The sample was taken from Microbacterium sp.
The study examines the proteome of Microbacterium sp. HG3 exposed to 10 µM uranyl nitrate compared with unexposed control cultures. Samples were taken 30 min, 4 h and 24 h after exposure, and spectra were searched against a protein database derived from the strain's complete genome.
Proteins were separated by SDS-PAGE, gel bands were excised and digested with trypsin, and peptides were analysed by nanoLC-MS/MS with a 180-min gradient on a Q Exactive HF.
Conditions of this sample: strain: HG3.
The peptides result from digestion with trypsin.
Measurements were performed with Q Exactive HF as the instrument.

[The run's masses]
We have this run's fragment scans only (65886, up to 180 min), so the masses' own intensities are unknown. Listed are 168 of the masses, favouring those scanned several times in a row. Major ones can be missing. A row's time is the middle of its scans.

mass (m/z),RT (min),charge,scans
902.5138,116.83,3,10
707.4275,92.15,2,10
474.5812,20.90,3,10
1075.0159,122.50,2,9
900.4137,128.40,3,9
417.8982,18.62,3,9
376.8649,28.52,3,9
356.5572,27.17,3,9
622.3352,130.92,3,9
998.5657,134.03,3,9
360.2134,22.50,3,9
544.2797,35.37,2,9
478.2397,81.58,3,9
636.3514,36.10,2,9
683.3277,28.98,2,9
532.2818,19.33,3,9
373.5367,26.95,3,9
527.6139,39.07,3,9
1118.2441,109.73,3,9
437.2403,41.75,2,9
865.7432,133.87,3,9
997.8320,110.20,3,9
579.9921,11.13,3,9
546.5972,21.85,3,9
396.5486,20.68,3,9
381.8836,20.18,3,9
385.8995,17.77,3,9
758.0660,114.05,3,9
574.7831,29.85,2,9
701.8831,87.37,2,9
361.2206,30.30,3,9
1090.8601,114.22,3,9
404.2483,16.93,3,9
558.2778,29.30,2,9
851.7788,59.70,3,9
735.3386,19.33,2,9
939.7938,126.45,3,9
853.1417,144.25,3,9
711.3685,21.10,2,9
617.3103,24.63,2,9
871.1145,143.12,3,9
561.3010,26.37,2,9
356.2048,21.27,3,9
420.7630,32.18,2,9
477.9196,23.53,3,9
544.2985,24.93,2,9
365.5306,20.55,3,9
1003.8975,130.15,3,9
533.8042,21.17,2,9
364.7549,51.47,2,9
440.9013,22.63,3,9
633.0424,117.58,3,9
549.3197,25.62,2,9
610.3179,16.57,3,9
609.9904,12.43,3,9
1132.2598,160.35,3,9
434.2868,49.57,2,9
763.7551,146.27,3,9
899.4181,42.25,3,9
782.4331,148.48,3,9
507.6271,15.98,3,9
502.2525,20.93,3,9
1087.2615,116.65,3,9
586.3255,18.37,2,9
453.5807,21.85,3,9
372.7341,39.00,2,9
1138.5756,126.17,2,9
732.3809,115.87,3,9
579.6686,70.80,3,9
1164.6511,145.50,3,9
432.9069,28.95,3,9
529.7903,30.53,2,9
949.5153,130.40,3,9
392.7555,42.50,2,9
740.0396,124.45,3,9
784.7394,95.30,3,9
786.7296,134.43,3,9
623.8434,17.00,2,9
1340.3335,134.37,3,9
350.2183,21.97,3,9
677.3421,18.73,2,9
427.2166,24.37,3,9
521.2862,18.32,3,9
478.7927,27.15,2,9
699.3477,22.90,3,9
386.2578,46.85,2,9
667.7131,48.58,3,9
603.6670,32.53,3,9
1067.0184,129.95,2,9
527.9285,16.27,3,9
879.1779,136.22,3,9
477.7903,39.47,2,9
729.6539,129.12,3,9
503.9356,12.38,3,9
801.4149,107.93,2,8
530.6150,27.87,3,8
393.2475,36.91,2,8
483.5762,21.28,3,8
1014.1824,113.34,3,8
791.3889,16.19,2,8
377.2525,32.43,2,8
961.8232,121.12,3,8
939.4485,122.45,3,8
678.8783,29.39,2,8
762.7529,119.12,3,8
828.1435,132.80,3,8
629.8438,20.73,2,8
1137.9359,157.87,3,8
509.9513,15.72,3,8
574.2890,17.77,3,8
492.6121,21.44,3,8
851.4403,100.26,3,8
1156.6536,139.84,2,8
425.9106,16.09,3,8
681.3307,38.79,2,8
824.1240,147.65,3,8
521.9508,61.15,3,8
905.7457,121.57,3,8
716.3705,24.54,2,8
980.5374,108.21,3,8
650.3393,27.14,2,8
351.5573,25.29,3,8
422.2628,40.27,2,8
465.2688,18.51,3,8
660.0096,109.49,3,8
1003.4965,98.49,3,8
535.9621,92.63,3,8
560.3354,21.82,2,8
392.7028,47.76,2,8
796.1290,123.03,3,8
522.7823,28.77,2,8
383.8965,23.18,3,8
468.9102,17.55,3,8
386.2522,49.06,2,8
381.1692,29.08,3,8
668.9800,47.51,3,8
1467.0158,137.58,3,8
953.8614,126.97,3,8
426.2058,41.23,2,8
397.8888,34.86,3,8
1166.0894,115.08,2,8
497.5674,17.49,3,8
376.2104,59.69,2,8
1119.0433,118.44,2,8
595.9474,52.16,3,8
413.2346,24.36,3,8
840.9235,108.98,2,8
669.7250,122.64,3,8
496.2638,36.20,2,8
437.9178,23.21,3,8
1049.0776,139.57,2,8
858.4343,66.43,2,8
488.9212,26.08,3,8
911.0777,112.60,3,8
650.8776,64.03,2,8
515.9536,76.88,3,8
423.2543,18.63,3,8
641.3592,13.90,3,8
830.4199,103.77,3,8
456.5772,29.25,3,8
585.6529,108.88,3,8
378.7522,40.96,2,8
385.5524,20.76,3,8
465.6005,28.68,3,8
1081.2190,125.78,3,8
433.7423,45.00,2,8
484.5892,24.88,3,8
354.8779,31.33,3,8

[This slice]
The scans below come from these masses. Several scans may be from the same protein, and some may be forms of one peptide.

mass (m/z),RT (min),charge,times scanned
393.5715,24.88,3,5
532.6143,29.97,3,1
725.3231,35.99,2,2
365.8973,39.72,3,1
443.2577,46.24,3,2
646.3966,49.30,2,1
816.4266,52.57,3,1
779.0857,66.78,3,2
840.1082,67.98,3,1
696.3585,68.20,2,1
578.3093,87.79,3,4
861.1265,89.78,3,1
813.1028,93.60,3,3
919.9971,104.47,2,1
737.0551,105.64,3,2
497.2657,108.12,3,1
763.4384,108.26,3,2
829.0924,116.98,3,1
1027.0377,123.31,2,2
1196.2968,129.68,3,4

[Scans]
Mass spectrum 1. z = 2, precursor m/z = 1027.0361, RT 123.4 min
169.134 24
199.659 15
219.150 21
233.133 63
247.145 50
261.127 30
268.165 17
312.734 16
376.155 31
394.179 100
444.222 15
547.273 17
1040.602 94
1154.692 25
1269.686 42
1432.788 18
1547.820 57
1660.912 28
Interpretation: FVM[Oxidation]IDYDLPVALLDDAVK, 60%; or none of these, 40%
Explained peaks: 547.273 is y5, 1040.602 is y10, 247.145 is b2, 394.179 is b3, 219.150 is a2, 233.133 is internal M[Oxidation]I-CO, 261.127 is internal M[Oxidation]I, 268.165 is internal PVA, 376.155 is internal M[Oxidation]ID

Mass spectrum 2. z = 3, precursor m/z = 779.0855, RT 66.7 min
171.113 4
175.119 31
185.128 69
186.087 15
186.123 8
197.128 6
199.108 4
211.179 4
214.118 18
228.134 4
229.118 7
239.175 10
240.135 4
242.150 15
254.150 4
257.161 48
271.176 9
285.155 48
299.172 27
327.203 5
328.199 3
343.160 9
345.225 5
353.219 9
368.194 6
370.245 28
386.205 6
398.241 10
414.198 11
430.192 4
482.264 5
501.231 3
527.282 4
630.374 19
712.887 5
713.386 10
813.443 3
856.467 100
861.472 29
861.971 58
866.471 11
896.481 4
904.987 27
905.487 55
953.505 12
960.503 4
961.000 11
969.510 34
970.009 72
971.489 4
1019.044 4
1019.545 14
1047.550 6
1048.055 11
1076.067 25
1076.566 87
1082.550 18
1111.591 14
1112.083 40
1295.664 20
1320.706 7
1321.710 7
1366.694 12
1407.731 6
Interpretation: IAGGVESPTVSPLRDPEWVAVR, 99%
Explained peaks: 175.119 is y1, 345.225 is y3, 630.374 is y5, 856.467 is y7, 971.489 is y8, 712.887 is y12++, 861.472 is y15++, 904.987 is y16++, 969.510 is y17++, 1019.044 is y18++, 1047.550 is y19++, 1076.067 is y20++, 1111.591 is y21++, 185.128 is b2, 242.150 is b3, 299.172 is b4, 398.241 is b5, 527.282 is b6, 257.161 is y2-NH3, 328.199 is y3-NH3, 1320.706 is y11-NH3, 1407.731 is y12-NH3, 896.481 is y16-NH3++, 960.503 is y17-H2O++, 961.000 is y17-NH3++, 271.176 is a4, 370.245 is a5, 171.113 is internal VA, 186.087 is internal AGG, 199.108 is internal PT, 214.118 is internal GGV, 229.118 is internal VE, 285.155 is internal AGGV, 343.160 is internal GGVE, 482.264 is internal PTVSP, 861.971 is y15++ isotope, 905.487 is y16++ isotope, 970.009 is y17++ isotope, 1048.055 is y19++ isotope, 1321.710 is y11-NH3 isotope

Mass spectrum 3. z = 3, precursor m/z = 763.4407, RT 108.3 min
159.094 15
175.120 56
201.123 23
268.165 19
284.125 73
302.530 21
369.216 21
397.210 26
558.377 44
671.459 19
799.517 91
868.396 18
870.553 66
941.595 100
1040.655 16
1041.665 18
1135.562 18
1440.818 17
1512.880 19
Interpretation: GPLPDAIIAGDDLVAAGAIAALKR, 90%
Explained peaks: 175.120 is y1, 558.377 is y5, 671.459 is y6, 799.517 is y8, 870.553 is y9, 941.595 is y10, 1040.655 is y11, 1440.818 is y15, 268.165 is b3, 1135.562 is b12, 284.125 is internal PDA, 397.210 is internal LPDA, 1041.665 is y11 isotope

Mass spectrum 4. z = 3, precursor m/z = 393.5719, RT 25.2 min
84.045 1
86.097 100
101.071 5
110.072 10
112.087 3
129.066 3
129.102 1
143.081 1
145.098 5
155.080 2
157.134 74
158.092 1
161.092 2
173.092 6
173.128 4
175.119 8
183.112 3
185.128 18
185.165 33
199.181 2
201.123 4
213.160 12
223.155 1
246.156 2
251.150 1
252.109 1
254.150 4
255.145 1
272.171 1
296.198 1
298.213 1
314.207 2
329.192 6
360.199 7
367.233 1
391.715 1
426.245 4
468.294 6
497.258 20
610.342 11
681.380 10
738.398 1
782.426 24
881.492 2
Interpretation: AILVTAIHNAR, 99%
Explained peaks: 175.119 is y1, 246.156 is y2, 360.199 is y3, 497.258 is y4, 610.342 is y5, 681.380 is y6, 782.426 is y7, 391.715 is y7++, 881.492 is y8, 185.128 is b2, 298.213 is b3, 158.092 is y1-NH3, 157.134 is a2, 145.098 is internal TA-CO, 155.080 is internal TA-H2O, 173.092 is internal TA, 173.128 is internal VT-CO, 183.112 is internal VT-H2O, 185.165 is internal LV-CO, 201.123 is internal VT, 213.160 is internal LV, 223.155 is internal IH-CO, 251.150 is internal IH, 252.109 is internal HN, 296.198 is internal LVT-H2O, 314.207 is internal LVT, 86.097 is immonium L/I, 110.072 is immonium H, 112.087 is immonium R-NH3

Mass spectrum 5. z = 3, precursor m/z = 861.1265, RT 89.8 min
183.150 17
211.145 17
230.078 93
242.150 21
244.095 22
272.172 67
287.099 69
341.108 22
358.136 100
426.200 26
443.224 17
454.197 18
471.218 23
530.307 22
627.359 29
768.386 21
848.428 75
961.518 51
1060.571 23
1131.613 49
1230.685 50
Interpretation: NDGALLPLADDQKVAVIGAFATEPR, 90%
Explained peaks: 272.172 is y2, 848.428 is y8, 961.518 is y9, 1060.571 is y10, 1131.613 is y11, 1230.685 is y12, 230.078 is b2, 287.099 is b3, 358.136 is b4, 471.218 is b5, 341.108 is b4-NH3, 454.197 is b5-NH3, 443.224 is a5, 183.150 is internal LP-CO, 211.145 is internal LP, 242.150 is internal GAL, 244.095 is internal DQ

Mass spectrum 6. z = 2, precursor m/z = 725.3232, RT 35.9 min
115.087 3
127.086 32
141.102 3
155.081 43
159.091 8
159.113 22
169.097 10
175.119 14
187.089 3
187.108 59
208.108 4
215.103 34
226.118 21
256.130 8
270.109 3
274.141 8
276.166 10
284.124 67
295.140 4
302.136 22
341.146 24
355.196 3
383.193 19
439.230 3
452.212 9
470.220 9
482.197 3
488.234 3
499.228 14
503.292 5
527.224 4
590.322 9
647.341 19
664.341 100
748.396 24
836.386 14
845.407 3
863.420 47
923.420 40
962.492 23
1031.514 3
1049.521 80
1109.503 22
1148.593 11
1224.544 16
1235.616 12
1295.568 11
Interpretation: GPADWSGDPQYTR, 99%
Explained peaks: 175.119 is y1, 276.166 is y2, 439.230 is y3, 664.341 is y5, 836.386 is y7, 923.420 is y8, 1109.503 is y9, 1295.568 is y11, 155.081 is b2, 226.118 is b3, 341.146 is b4, 527.224 is b5, 208.108 is b3-H2O, 127.086 is a2, 499.228 is a5, 141.102 is internal PA-CO, 169.097 is internal PA, 270.109 is internal GDP, 284.124 is internal PAD, 159.091 is immonium W
Likely interfering peptide: DVSVSVDTGSGAVTR, charge 2, m/z 725.36; its peaks: 215.103 is b2, 302.136 is b3, 488.234 is b5, 503.292 is y5, 590.322 is y6, 748.396 is y8, 863.420 is y9, 962.492 is y10, 1049.521 is y11, 1148.593 is y12, 1235.616 is y13

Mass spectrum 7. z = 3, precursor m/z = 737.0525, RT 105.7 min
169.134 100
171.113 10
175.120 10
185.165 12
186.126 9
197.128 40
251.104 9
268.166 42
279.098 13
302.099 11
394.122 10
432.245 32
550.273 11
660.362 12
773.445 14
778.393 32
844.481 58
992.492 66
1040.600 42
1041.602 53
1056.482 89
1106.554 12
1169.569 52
Interpretation: RFVM[Oxidation]IDYDLPVALLDDAVK, 90%
Explained peaks: 432.245 is y4, 660.362 is y6, 773.445 is y7, 844.481 is y8, 1040.600 is y10, 778.393 is b6, 1056.482 is b8, 1169.569 is b9, 992.492 is b8-CH4SO, 169.134 is internal PV-CO, 171.113 is internal VA, 197.128 is internal PV, 251.104 is internal DY-CO, 268.166 is internal PVA, 279.098 is internal DY, 302.099 is internal DDA, 394.122 is internal DYD, 1041.602 is y10 isotope

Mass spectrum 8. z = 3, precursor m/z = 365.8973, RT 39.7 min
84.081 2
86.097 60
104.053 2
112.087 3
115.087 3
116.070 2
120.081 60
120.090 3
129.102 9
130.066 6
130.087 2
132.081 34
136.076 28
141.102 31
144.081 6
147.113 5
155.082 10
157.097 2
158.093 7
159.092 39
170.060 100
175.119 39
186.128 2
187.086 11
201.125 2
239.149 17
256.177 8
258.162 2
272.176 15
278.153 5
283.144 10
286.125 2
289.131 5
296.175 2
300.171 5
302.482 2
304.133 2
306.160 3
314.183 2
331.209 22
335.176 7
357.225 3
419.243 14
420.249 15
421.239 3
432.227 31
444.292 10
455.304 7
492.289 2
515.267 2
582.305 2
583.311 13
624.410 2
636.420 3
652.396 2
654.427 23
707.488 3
Interpretation: WVRPLLGVR, 99%
Explained peaks: 175.119 is y1, 331.209 is y3, 444.292 is y4, 654.427 is y6, 455.304 is y8++, 652.396 is b5, 158.093 is y1-NH3, 256.177 is y2-H2O, 314.183 is y3-NH3, 258.162 is a2, 86.097 is immonium L/I, 112.087 is immonium R-NH3, 159.092 is immonium W

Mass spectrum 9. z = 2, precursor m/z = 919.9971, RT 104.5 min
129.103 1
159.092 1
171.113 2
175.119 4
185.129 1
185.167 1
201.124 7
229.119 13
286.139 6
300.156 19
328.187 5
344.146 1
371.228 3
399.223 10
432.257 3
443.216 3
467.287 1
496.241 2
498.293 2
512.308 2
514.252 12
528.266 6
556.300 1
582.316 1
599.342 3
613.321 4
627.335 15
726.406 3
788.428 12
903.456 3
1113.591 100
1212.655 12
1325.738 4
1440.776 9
Interpretation: DIAVDLVPLDGAVESAVR, 99%
Explained peaks: 175.119 is y1, 432.257 is y4, 788.428 is y8, 903.456 is y9, 1113.591 is y11, 1212.655 is y12, 1325.738 is y13, 1440.776 is y14, 229.119 is b2, 300.156 is b3, 399.223 is b4, 514.252 is b5, 627.335 is b6, 726.406 is b7, 496.241 is b5-H2O, 201.124 is a2, 371.228 is a4, 599.342 is a6, 171.113 is internal AV, 185.129 is internal IA, 286.139 is internal AVD, 328.187 is internal VDL

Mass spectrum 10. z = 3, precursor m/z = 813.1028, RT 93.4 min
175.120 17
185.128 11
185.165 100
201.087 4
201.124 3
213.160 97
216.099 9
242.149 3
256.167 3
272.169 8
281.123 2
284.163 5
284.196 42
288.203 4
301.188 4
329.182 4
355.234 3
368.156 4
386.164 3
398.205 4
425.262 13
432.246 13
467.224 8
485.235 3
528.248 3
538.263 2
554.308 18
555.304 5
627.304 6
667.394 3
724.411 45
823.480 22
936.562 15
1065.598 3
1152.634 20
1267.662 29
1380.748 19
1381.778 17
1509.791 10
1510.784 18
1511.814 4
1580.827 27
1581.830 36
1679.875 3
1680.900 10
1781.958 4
Interpretation: VLAASGGTTVAEIDSELVGIEHLR, 99%
Explained peaks: 175.120 is y1, 288.203 is y2, 425.262 is y3, 554.308 is y4, 667.394 is y5, 724.411 is y6, 823.480 is y7, 936.562 is y8, 1065.598 is y9, 1152.634 is y10, 1267.662 is y11, 1380.748 is y12, 1509.791 is y13, 1580.827 is y14, 213.160 is b2, 284.196 is b3, 355.234 is b4, 185.165 is a2, 185.128 is internal LA, 201.087 is internal AE, 201.124 is internal TV, 216.099 is internal ASG, 256.167 is internal LAA, 1510.784 is y13 isotope, 1581.830 is y14 isotope

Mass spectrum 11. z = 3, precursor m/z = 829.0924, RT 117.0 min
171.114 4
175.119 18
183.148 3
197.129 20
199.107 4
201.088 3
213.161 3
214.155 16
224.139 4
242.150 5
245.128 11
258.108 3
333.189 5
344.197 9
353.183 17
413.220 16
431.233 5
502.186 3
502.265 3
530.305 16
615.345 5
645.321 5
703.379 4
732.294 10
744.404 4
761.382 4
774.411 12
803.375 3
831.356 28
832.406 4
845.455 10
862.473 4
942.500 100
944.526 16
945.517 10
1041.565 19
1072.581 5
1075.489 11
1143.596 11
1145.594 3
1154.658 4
Interpretation: AGENEVMVPFVSAIVPTVDVQAGR, 90%
Explained peaks: 175.119 is y1, 431.233 is y4, 530.305 is y5, 645.321 is y6, 744.404 is y7, 845.455 is y8, 942.500 is y9, 1041.565 is y10, 1154.658 is y11, 258.108 is b3, 171.114 is internal PT-CO, 197.129 is internal VP, 199.107 is internal PT, 213.161 is internal IV, 245.128 is internal PF, 344.197 is internal VPF, 502.265 is internal PFVSA, 615.345 is internal PFVSAI

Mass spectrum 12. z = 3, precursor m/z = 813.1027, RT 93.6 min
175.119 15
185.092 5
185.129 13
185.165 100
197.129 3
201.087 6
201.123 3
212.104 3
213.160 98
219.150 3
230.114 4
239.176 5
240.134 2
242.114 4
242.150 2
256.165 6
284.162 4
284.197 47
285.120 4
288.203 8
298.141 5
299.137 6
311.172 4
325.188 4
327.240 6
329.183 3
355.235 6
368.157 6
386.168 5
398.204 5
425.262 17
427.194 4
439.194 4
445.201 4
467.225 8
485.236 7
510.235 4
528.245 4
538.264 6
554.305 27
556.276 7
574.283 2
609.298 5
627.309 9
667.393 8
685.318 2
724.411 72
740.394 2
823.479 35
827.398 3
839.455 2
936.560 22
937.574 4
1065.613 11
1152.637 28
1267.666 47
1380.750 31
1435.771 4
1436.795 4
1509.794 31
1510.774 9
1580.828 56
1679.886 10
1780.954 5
The same precursor as scan 10 and at about the same time. The peaks in common include that scan's y7, y8, y9, y10, y11, y12, y13 and y14.
Interpretation: VLAASGGTTVAEIDSELVGIEHLR, 99%
Explained peaks: 175.119 is y1, 288.203 is y2, 425.262 is y3, 554.305 is y4, 667.393 is y5, 724.411 is y6, 823.479 is y7, 936.560 is y8, 1065.613 is y9, 1152.637 is y10, 1267.666 is y11, 1380.750 is y12, 1509.794 is y13, 1580.828 is y14, 1679.886 is y15, 1780.954 is y16, 213.160 is b2, 284.197 is b3, 355.235 is b4, 740.394 is b9-H2O, 185.165 is a2, 327.240 is a4, 185.129 is internal LA, 201.087 is internal AE, 201.123 is internal TV, 212.104 is internal AAS-H2O, 230.114 is internal AAS, 256.165 is internal LAA

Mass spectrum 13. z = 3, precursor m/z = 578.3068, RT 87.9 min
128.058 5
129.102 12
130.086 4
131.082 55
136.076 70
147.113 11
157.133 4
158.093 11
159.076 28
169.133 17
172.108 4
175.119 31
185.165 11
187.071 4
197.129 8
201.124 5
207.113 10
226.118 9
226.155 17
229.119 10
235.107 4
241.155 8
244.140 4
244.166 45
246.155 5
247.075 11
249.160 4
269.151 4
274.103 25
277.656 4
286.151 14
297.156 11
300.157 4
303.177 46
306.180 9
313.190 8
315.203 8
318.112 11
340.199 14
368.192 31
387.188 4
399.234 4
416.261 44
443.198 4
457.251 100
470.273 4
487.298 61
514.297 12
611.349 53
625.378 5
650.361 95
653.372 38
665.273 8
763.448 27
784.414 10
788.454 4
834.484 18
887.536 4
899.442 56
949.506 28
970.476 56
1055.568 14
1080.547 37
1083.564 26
Interpretation: SRVNPVMDALYALGAR, 90%
Explained peaks: 175.119 is y1, 246.155 is y2, 303.177 is y3, 416.261 is y4, 487.298 is y5, 650.361 is y6, 763.448 is y7, 834.484 is y8, 949.506 is y9, 1080.547 is y10, 244.140 is b2, 172.108 is b3++, 457.251 is b4, 277.656 is b5++, 653.372 is b6, 784.414 is b7, 899.442 is b8, 970.476 is b9, 1083.564 is b10, 158.093 is y1-NH3, 286.151 is y3-NH3, 399.234 is y4-NH3, 470.273 is y5-NH3, 625.378 is a6, 1055.568 is a10, 159.076 is internal DA-CO, 169.133 is internal PV-CO, 187.071 is internal DA, 197.129 is internal PV, 207.113 is internal YA-CO, 235.107 is internal YA, 247.075 is internal MD, 300.157 is internal DAL, 318.112 is internal MDA, 443.198 is internal PVMD, 136.076 is immonium Y

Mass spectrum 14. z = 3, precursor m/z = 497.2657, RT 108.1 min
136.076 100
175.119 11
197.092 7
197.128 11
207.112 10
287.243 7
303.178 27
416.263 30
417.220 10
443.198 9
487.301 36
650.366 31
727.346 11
Relative to scan 13, this peptide measures about 243.12 Da lighter. Shared peaks include that scan's y1, y3, y4, y5 and y6. Moved by the same mass: that scan's b9 to 727.346 (b7 here).
Interpretation: VNPVMDALYALGAR, 90%
Explained peaks: 175.119 is y1, 303.178 is y3, 416.263 is y4, 487.301 is y5, 650.366 is y6, 727.346 is b7, 197.092 is b2-NH3, 197.128 is internal PV, 443.198 is internal PVMD, 136.076 is immonium Y

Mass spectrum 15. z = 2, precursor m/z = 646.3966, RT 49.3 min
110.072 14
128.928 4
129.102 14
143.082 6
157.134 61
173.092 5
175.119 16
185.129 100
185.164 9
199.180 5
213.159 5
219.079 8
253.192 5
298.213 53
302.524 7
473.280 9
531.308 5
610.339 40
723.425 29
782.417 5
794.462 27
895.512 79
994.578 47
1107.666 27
Against scan 4, the neutral mass is about 113.08 Da heavier. Recurring here: that scan's b2 and b3. Shifted by that mass: that scan's y3 to 473.280 (y4 here), y4 to 610.339 (y5 here), y5 to 723.425 (y6 here), y6 to 794.462 (y7 here), y7 to 895.512 (y8 here).
Interpretation: AILVTAIHNARL, 99%
Explained peaks: 473.280 is y4, 610.339 is y5, 723.425 is y6, 794.462 is y7, 895.512 is y8, 994.578 is y9, 1107.666 is y10, 185.129 is b2, 298.213 is b3, 157.134 is a2, 173.092 is internal TA, 185.164 is internal LV-CO, 213.159 is internal LV, 110.072 is immonium H

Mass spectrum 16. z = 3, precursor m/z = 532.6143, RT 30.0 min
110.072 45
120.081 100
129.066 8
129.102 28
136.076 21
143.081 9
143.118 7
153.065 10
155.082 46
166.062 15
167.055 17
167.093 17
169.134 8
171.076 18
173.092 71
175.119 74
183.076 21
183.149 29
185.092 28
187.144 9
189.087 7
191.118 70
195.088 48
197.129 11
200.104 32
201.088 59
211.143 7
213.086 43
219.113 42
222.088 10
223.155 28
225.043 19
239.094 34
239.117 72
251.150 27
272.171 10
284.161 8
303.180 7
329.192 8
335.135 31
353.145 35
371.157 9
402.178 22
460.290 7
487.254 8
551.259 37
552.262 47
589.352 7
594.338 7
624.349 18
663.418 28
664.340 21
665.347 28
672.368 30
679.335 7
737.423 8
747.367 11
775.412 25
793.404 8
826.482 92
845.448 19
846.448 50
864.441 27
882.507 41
Interpretation: EASTIPDPIGKGPGEK, 90%
Explained peaks: 167.093 is y3++, 487.254 is y5, 672.368 is y7, 882.507 is y9, 201.088 is b2, 129.102 is y1-H2O, 183.076 is b2-H2O, 371.157 is b4-H2O, 173.092 is a2

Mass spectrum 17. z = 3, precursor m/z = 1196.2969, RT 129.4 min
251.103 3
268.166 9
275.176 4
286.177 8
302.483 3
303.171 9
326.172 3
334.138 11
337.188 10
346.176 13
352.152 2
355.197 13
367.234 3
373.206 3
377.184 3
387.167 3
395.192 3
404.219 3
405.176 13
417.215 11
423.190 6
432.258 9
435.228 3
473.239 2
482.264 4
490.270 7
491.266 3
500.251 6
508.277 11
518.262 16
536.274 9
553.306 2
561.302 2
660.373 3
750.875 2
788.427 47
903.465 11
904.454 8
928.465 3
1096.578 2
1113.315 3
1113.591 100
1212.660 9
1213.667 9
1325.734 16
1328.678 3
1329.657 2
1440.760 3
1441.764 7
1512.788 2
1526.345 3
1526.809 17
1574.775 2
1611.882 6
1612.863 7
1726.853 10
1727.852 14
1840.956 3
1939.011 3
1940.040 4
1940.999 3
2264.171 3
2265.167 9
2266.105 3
Against scan 9, the neutral mass is about 1747.89 Da heavier. The peaks in common include scan 9's y4, y8, y9, y11, y12, y13 and y14.
Interpretation: IATSYPGLVDAFLDERDIAVDLVPLDGAVESAVR, 90%
Explained peaks: 432.258 is y4, 561.302 is y5, 660.373 is y6, 788.427 is y8, 903.465 is y9, 1113.591 is y11, 1212.660 is y12, 1325.734 is y13, 1440.760 is y14, 286.177 is b3, 373.206 is b4, 536.274 is b5, 1096.578 is y11-NH3, 268.166 is b3-H2O, 355.197 is b4-H2O, 518.262 is b5-H2O, 1574.775 is b15-H2O, 508.277 is a5, 251.103 is internal SY, 326.172 is internal PLD, 334.138 is internal DAF, 352.152 is internal TSY, 367.234 is internal PGLV, 405.176 is internal SYPG, 423.190 is internal ATSY, 482.264 is internal PGLVD, 1213.667 is y12 isotope

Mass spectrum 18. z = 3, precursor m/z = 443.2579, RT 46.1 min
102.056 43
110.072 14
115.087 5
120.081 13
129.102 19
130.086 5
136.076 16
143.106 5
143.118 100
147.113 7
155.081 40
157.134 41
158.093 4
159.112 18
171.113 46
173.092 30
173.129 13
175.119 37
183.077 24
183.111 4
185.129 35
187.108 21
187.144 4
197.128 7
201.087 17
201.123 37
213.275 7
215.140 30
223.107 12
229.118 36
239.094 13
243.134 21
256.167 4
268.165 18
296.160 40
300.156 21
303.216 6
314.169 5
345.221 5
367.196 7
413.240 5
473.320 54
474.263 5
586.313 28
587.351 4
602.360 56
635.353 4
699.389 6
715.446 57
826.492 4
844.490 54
Interpretation: EALAVELEGIRK, 99%
Explained peaks: 147.113 is y1, 303.216 is y2, 473.320 is y4, 602.360 is y5, 715.446 is y6, 844.490 is y7, 201.087 is b2, 314.169 is b3, 129.102 is y1-H2O, 130.086 is y1-NH3, 183.077 is b2-H2O, 296.160 is b3-H2O, 367.196 is b4-H2O, 102.056 is a1, 173.092 is a2, 256.167 is internal ALA, 300.156 is internal AVE, 413.240 is internal LAVE

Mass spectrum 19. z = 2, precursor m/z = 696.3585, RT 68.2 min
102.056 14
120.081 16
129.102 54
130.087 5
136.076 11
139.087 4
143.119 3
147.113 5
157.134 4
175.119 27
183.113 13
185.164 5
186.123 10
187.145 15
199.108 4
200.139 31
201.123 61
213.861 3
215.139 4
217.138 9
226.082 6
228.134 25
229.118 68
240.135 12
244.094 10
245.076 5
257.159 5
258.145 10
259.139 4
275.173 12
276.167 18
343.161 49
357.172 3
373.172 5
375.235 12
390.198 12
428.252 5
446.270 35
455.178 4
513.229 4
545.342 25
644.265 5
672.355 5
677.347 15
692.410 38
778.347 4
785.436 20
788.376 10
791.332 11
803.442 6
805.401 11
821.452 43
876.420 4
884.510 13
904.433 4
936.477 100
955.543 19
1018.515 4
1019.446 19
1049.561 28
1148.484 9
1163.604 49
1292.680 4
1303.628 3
Interpretation: VENLDEFVAVTR, 90%
Explained peaks: 175.119 is y1, 276.167 is y2, 375.235 is y3, 446.270 is y4, 545.342 is y5, 692.410 is y6, 821.452 is y7, 936.477 is y8, 1049.561 is y9, 1163.604 is y10, 229.118 is b2, 343.161 is b3, 259.139 is y2-NH3, 803.442 is y7-H2O, 201.123 is a2, 200.139 is internal NL-CO, 226.082 is internal EN-H2O, 228.134 is internal NL, 244.094 is internal EN, 245.076 is internal DE, 102.056 is immonium E, 120.081 is immonium F
Likely interfering peptide: KLTAEELVALNVQSTVDQK, charge 3, m/z 696.05; its peaks: 147.113 is y1, 275.173 is y2, 390.198 is y3, 672.355 is b6, 677.347 is y6, 785.436 is b7, 805.401 is y7, 884.510 is b8, 955.543 is b9, 1018.515 is y9

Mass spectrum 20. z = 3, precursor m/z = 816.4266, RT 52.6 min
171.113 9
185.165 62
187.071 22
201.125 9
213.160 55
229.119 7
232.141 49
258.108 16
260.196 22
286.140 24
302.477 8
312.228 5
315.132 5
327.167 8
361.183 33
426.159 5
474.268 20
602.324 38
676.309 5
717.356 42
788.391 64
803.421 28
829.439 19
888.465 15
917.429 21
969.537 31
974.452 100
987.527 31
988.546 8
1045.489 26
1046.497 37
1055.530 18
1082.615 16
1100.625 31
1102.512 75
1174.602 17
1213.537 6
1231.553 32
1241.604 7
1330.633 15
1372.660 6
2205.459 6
Interpretation: VIVTKDETTIVEGAGEAEQIEGR isolated at M+3, 90%
Explained peaks: 232.141 is y2, 361.183 is y3, 474.268 is y4, 602.324 is y5, 213.160 is b2, 312.228 is b3, 987.527 is b9, 1100.625 is b10, 1082.615 is b10-H2O, 185.165 is a2, 258.108 is internal EGA, 286.140 is internal VEG, 315.132 is internal EGAG

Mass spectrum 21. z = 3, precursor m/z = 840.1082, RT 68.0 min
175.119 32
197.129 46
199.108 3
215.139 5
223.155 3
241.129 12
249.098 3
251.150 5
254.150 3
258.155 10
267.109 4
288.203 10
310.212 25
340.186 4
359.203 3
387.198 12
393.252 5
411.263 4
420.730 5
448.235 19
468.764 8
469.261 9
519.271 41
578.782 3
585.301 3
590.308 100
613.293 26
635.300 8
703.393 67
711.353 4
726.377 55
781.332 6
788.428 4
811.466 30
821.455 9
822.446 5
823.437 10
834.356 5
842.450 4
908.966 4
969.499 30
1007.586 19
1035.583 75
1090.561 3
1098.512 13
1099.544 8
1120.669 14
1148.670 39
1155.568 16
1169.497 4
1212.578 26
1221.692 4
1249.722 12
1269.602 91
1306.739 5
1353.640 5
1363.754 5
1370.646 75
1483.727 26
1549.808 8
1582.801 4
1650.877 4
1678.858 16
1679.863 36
Interpretation: TREPELLPVLTGGGEEHLAAC[Carbamidomethyl]IR, 99%
Explained peaks: 175.119 is y1, 288.203 is y2, 448.235 is y3, 519.271 is y4, 590.308 is y5, 703.393 is y6, 420.730 is y7++, 969.499 is y8, 1155.568 is y10, 1212.578 is y11, 1269.602 is y12, 635.300 is y12++, 1370.646 is y13, 1483.727 is y14, 1582.801 is y15, 1679.863 is y16, 258.155 is b2, 387.198 is b3, 613.293 is b5, 726.377 is b6, 468.764 is b8++, 1035.583 is b9, 1148.670 is b10, 1249.722 is b11, 1306.739 is b12, 1363.754 is b13, 1549.808 is b15, 1678.858 is b16, 241.129 is b2-NH3, 821.455 is b7-H2O, 822.446 is b7-NH3, 359.203 is a3, 585.301 is a5, 1007.586 is a9, 1120.669 is a10, 1650.877 is a16, 197.129 is internal PV, 215.139 is internal LT, 223.155 is internal HL-CO, 249.098 is internal EH-H2O, 251.150 is internal HL, 267.109 is internal EH, 310.212 is internal LPV, 340.186 is internal PEL, 411.263 is internal PVLT, 469.261 is b8++ isotope

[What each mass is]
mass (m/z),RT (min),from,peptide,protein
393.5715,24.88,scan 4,AILVTAIHNAR,hisG
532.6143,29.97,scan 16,EASTIPDPIGKGPGEK,DUF1844 domain-containing protein (A0A4Y4B391)
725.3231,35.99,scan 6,GPADWSGDPQYTR,-
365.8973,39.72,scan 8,WVRPLLGVR,tilS
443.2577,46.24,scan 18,EALAVELEGIRK,-
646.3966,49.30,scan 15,AILVTAIHNARL,hisG
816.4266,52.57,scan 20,VIVTKDETTIVEGAGEAEQIEGR isolated at M+3,-
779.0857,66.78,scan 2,IAGGVESPTVSPLRDPEWVAVR,hisG
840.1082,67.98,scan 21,TREPELLPVLTGGGEEHLAAC[Carbamidomethyl]IR,-
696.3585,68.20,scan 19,VENLDEFVAVTR,-
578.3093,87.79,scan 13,SRVNPVMDALYALGAR,hisG
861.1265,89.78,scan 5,NDGALLPLADDQKVAVIGAFATEPR,-
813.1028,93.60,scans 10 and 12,VLAASGGTTVAEIDSELVGIEHLR,-
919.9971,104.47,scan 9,DIAVDLVPLDGAVESAVR,hisG
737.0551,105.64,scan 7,RFVM[Oxidation]IDYDLPVALLDDAVK,hisG
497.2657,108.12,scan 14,VNPVMDALYALGAR,hisG
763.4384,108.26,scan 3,GPLPDAIIAGDDLVAAGAIAALKR,-
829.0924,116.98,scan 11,AGENEVMVPFVSAIVPTVDVQAGR,rimM
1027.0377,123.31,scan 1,FVM[Oxidation]IDYDLPVALLDDAVK (uncertain),"hisG, if the peptide is right"
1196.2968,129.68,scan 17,IATSYPGLVDAFLDERDIAVDLVPLDGAVESAVR,hisG

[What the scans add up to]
- Scans 2, 4, 7, 9, 13, 14, 15 and 17: 8 peptides of ATP phosphoribosyltransferase (hisG, A0A4Y4B9A8, Microbacterium maritypicum). These scans cover residues 113-146, 207-247 and 253-280 of its 280 residues. Scan 1 may belong here too.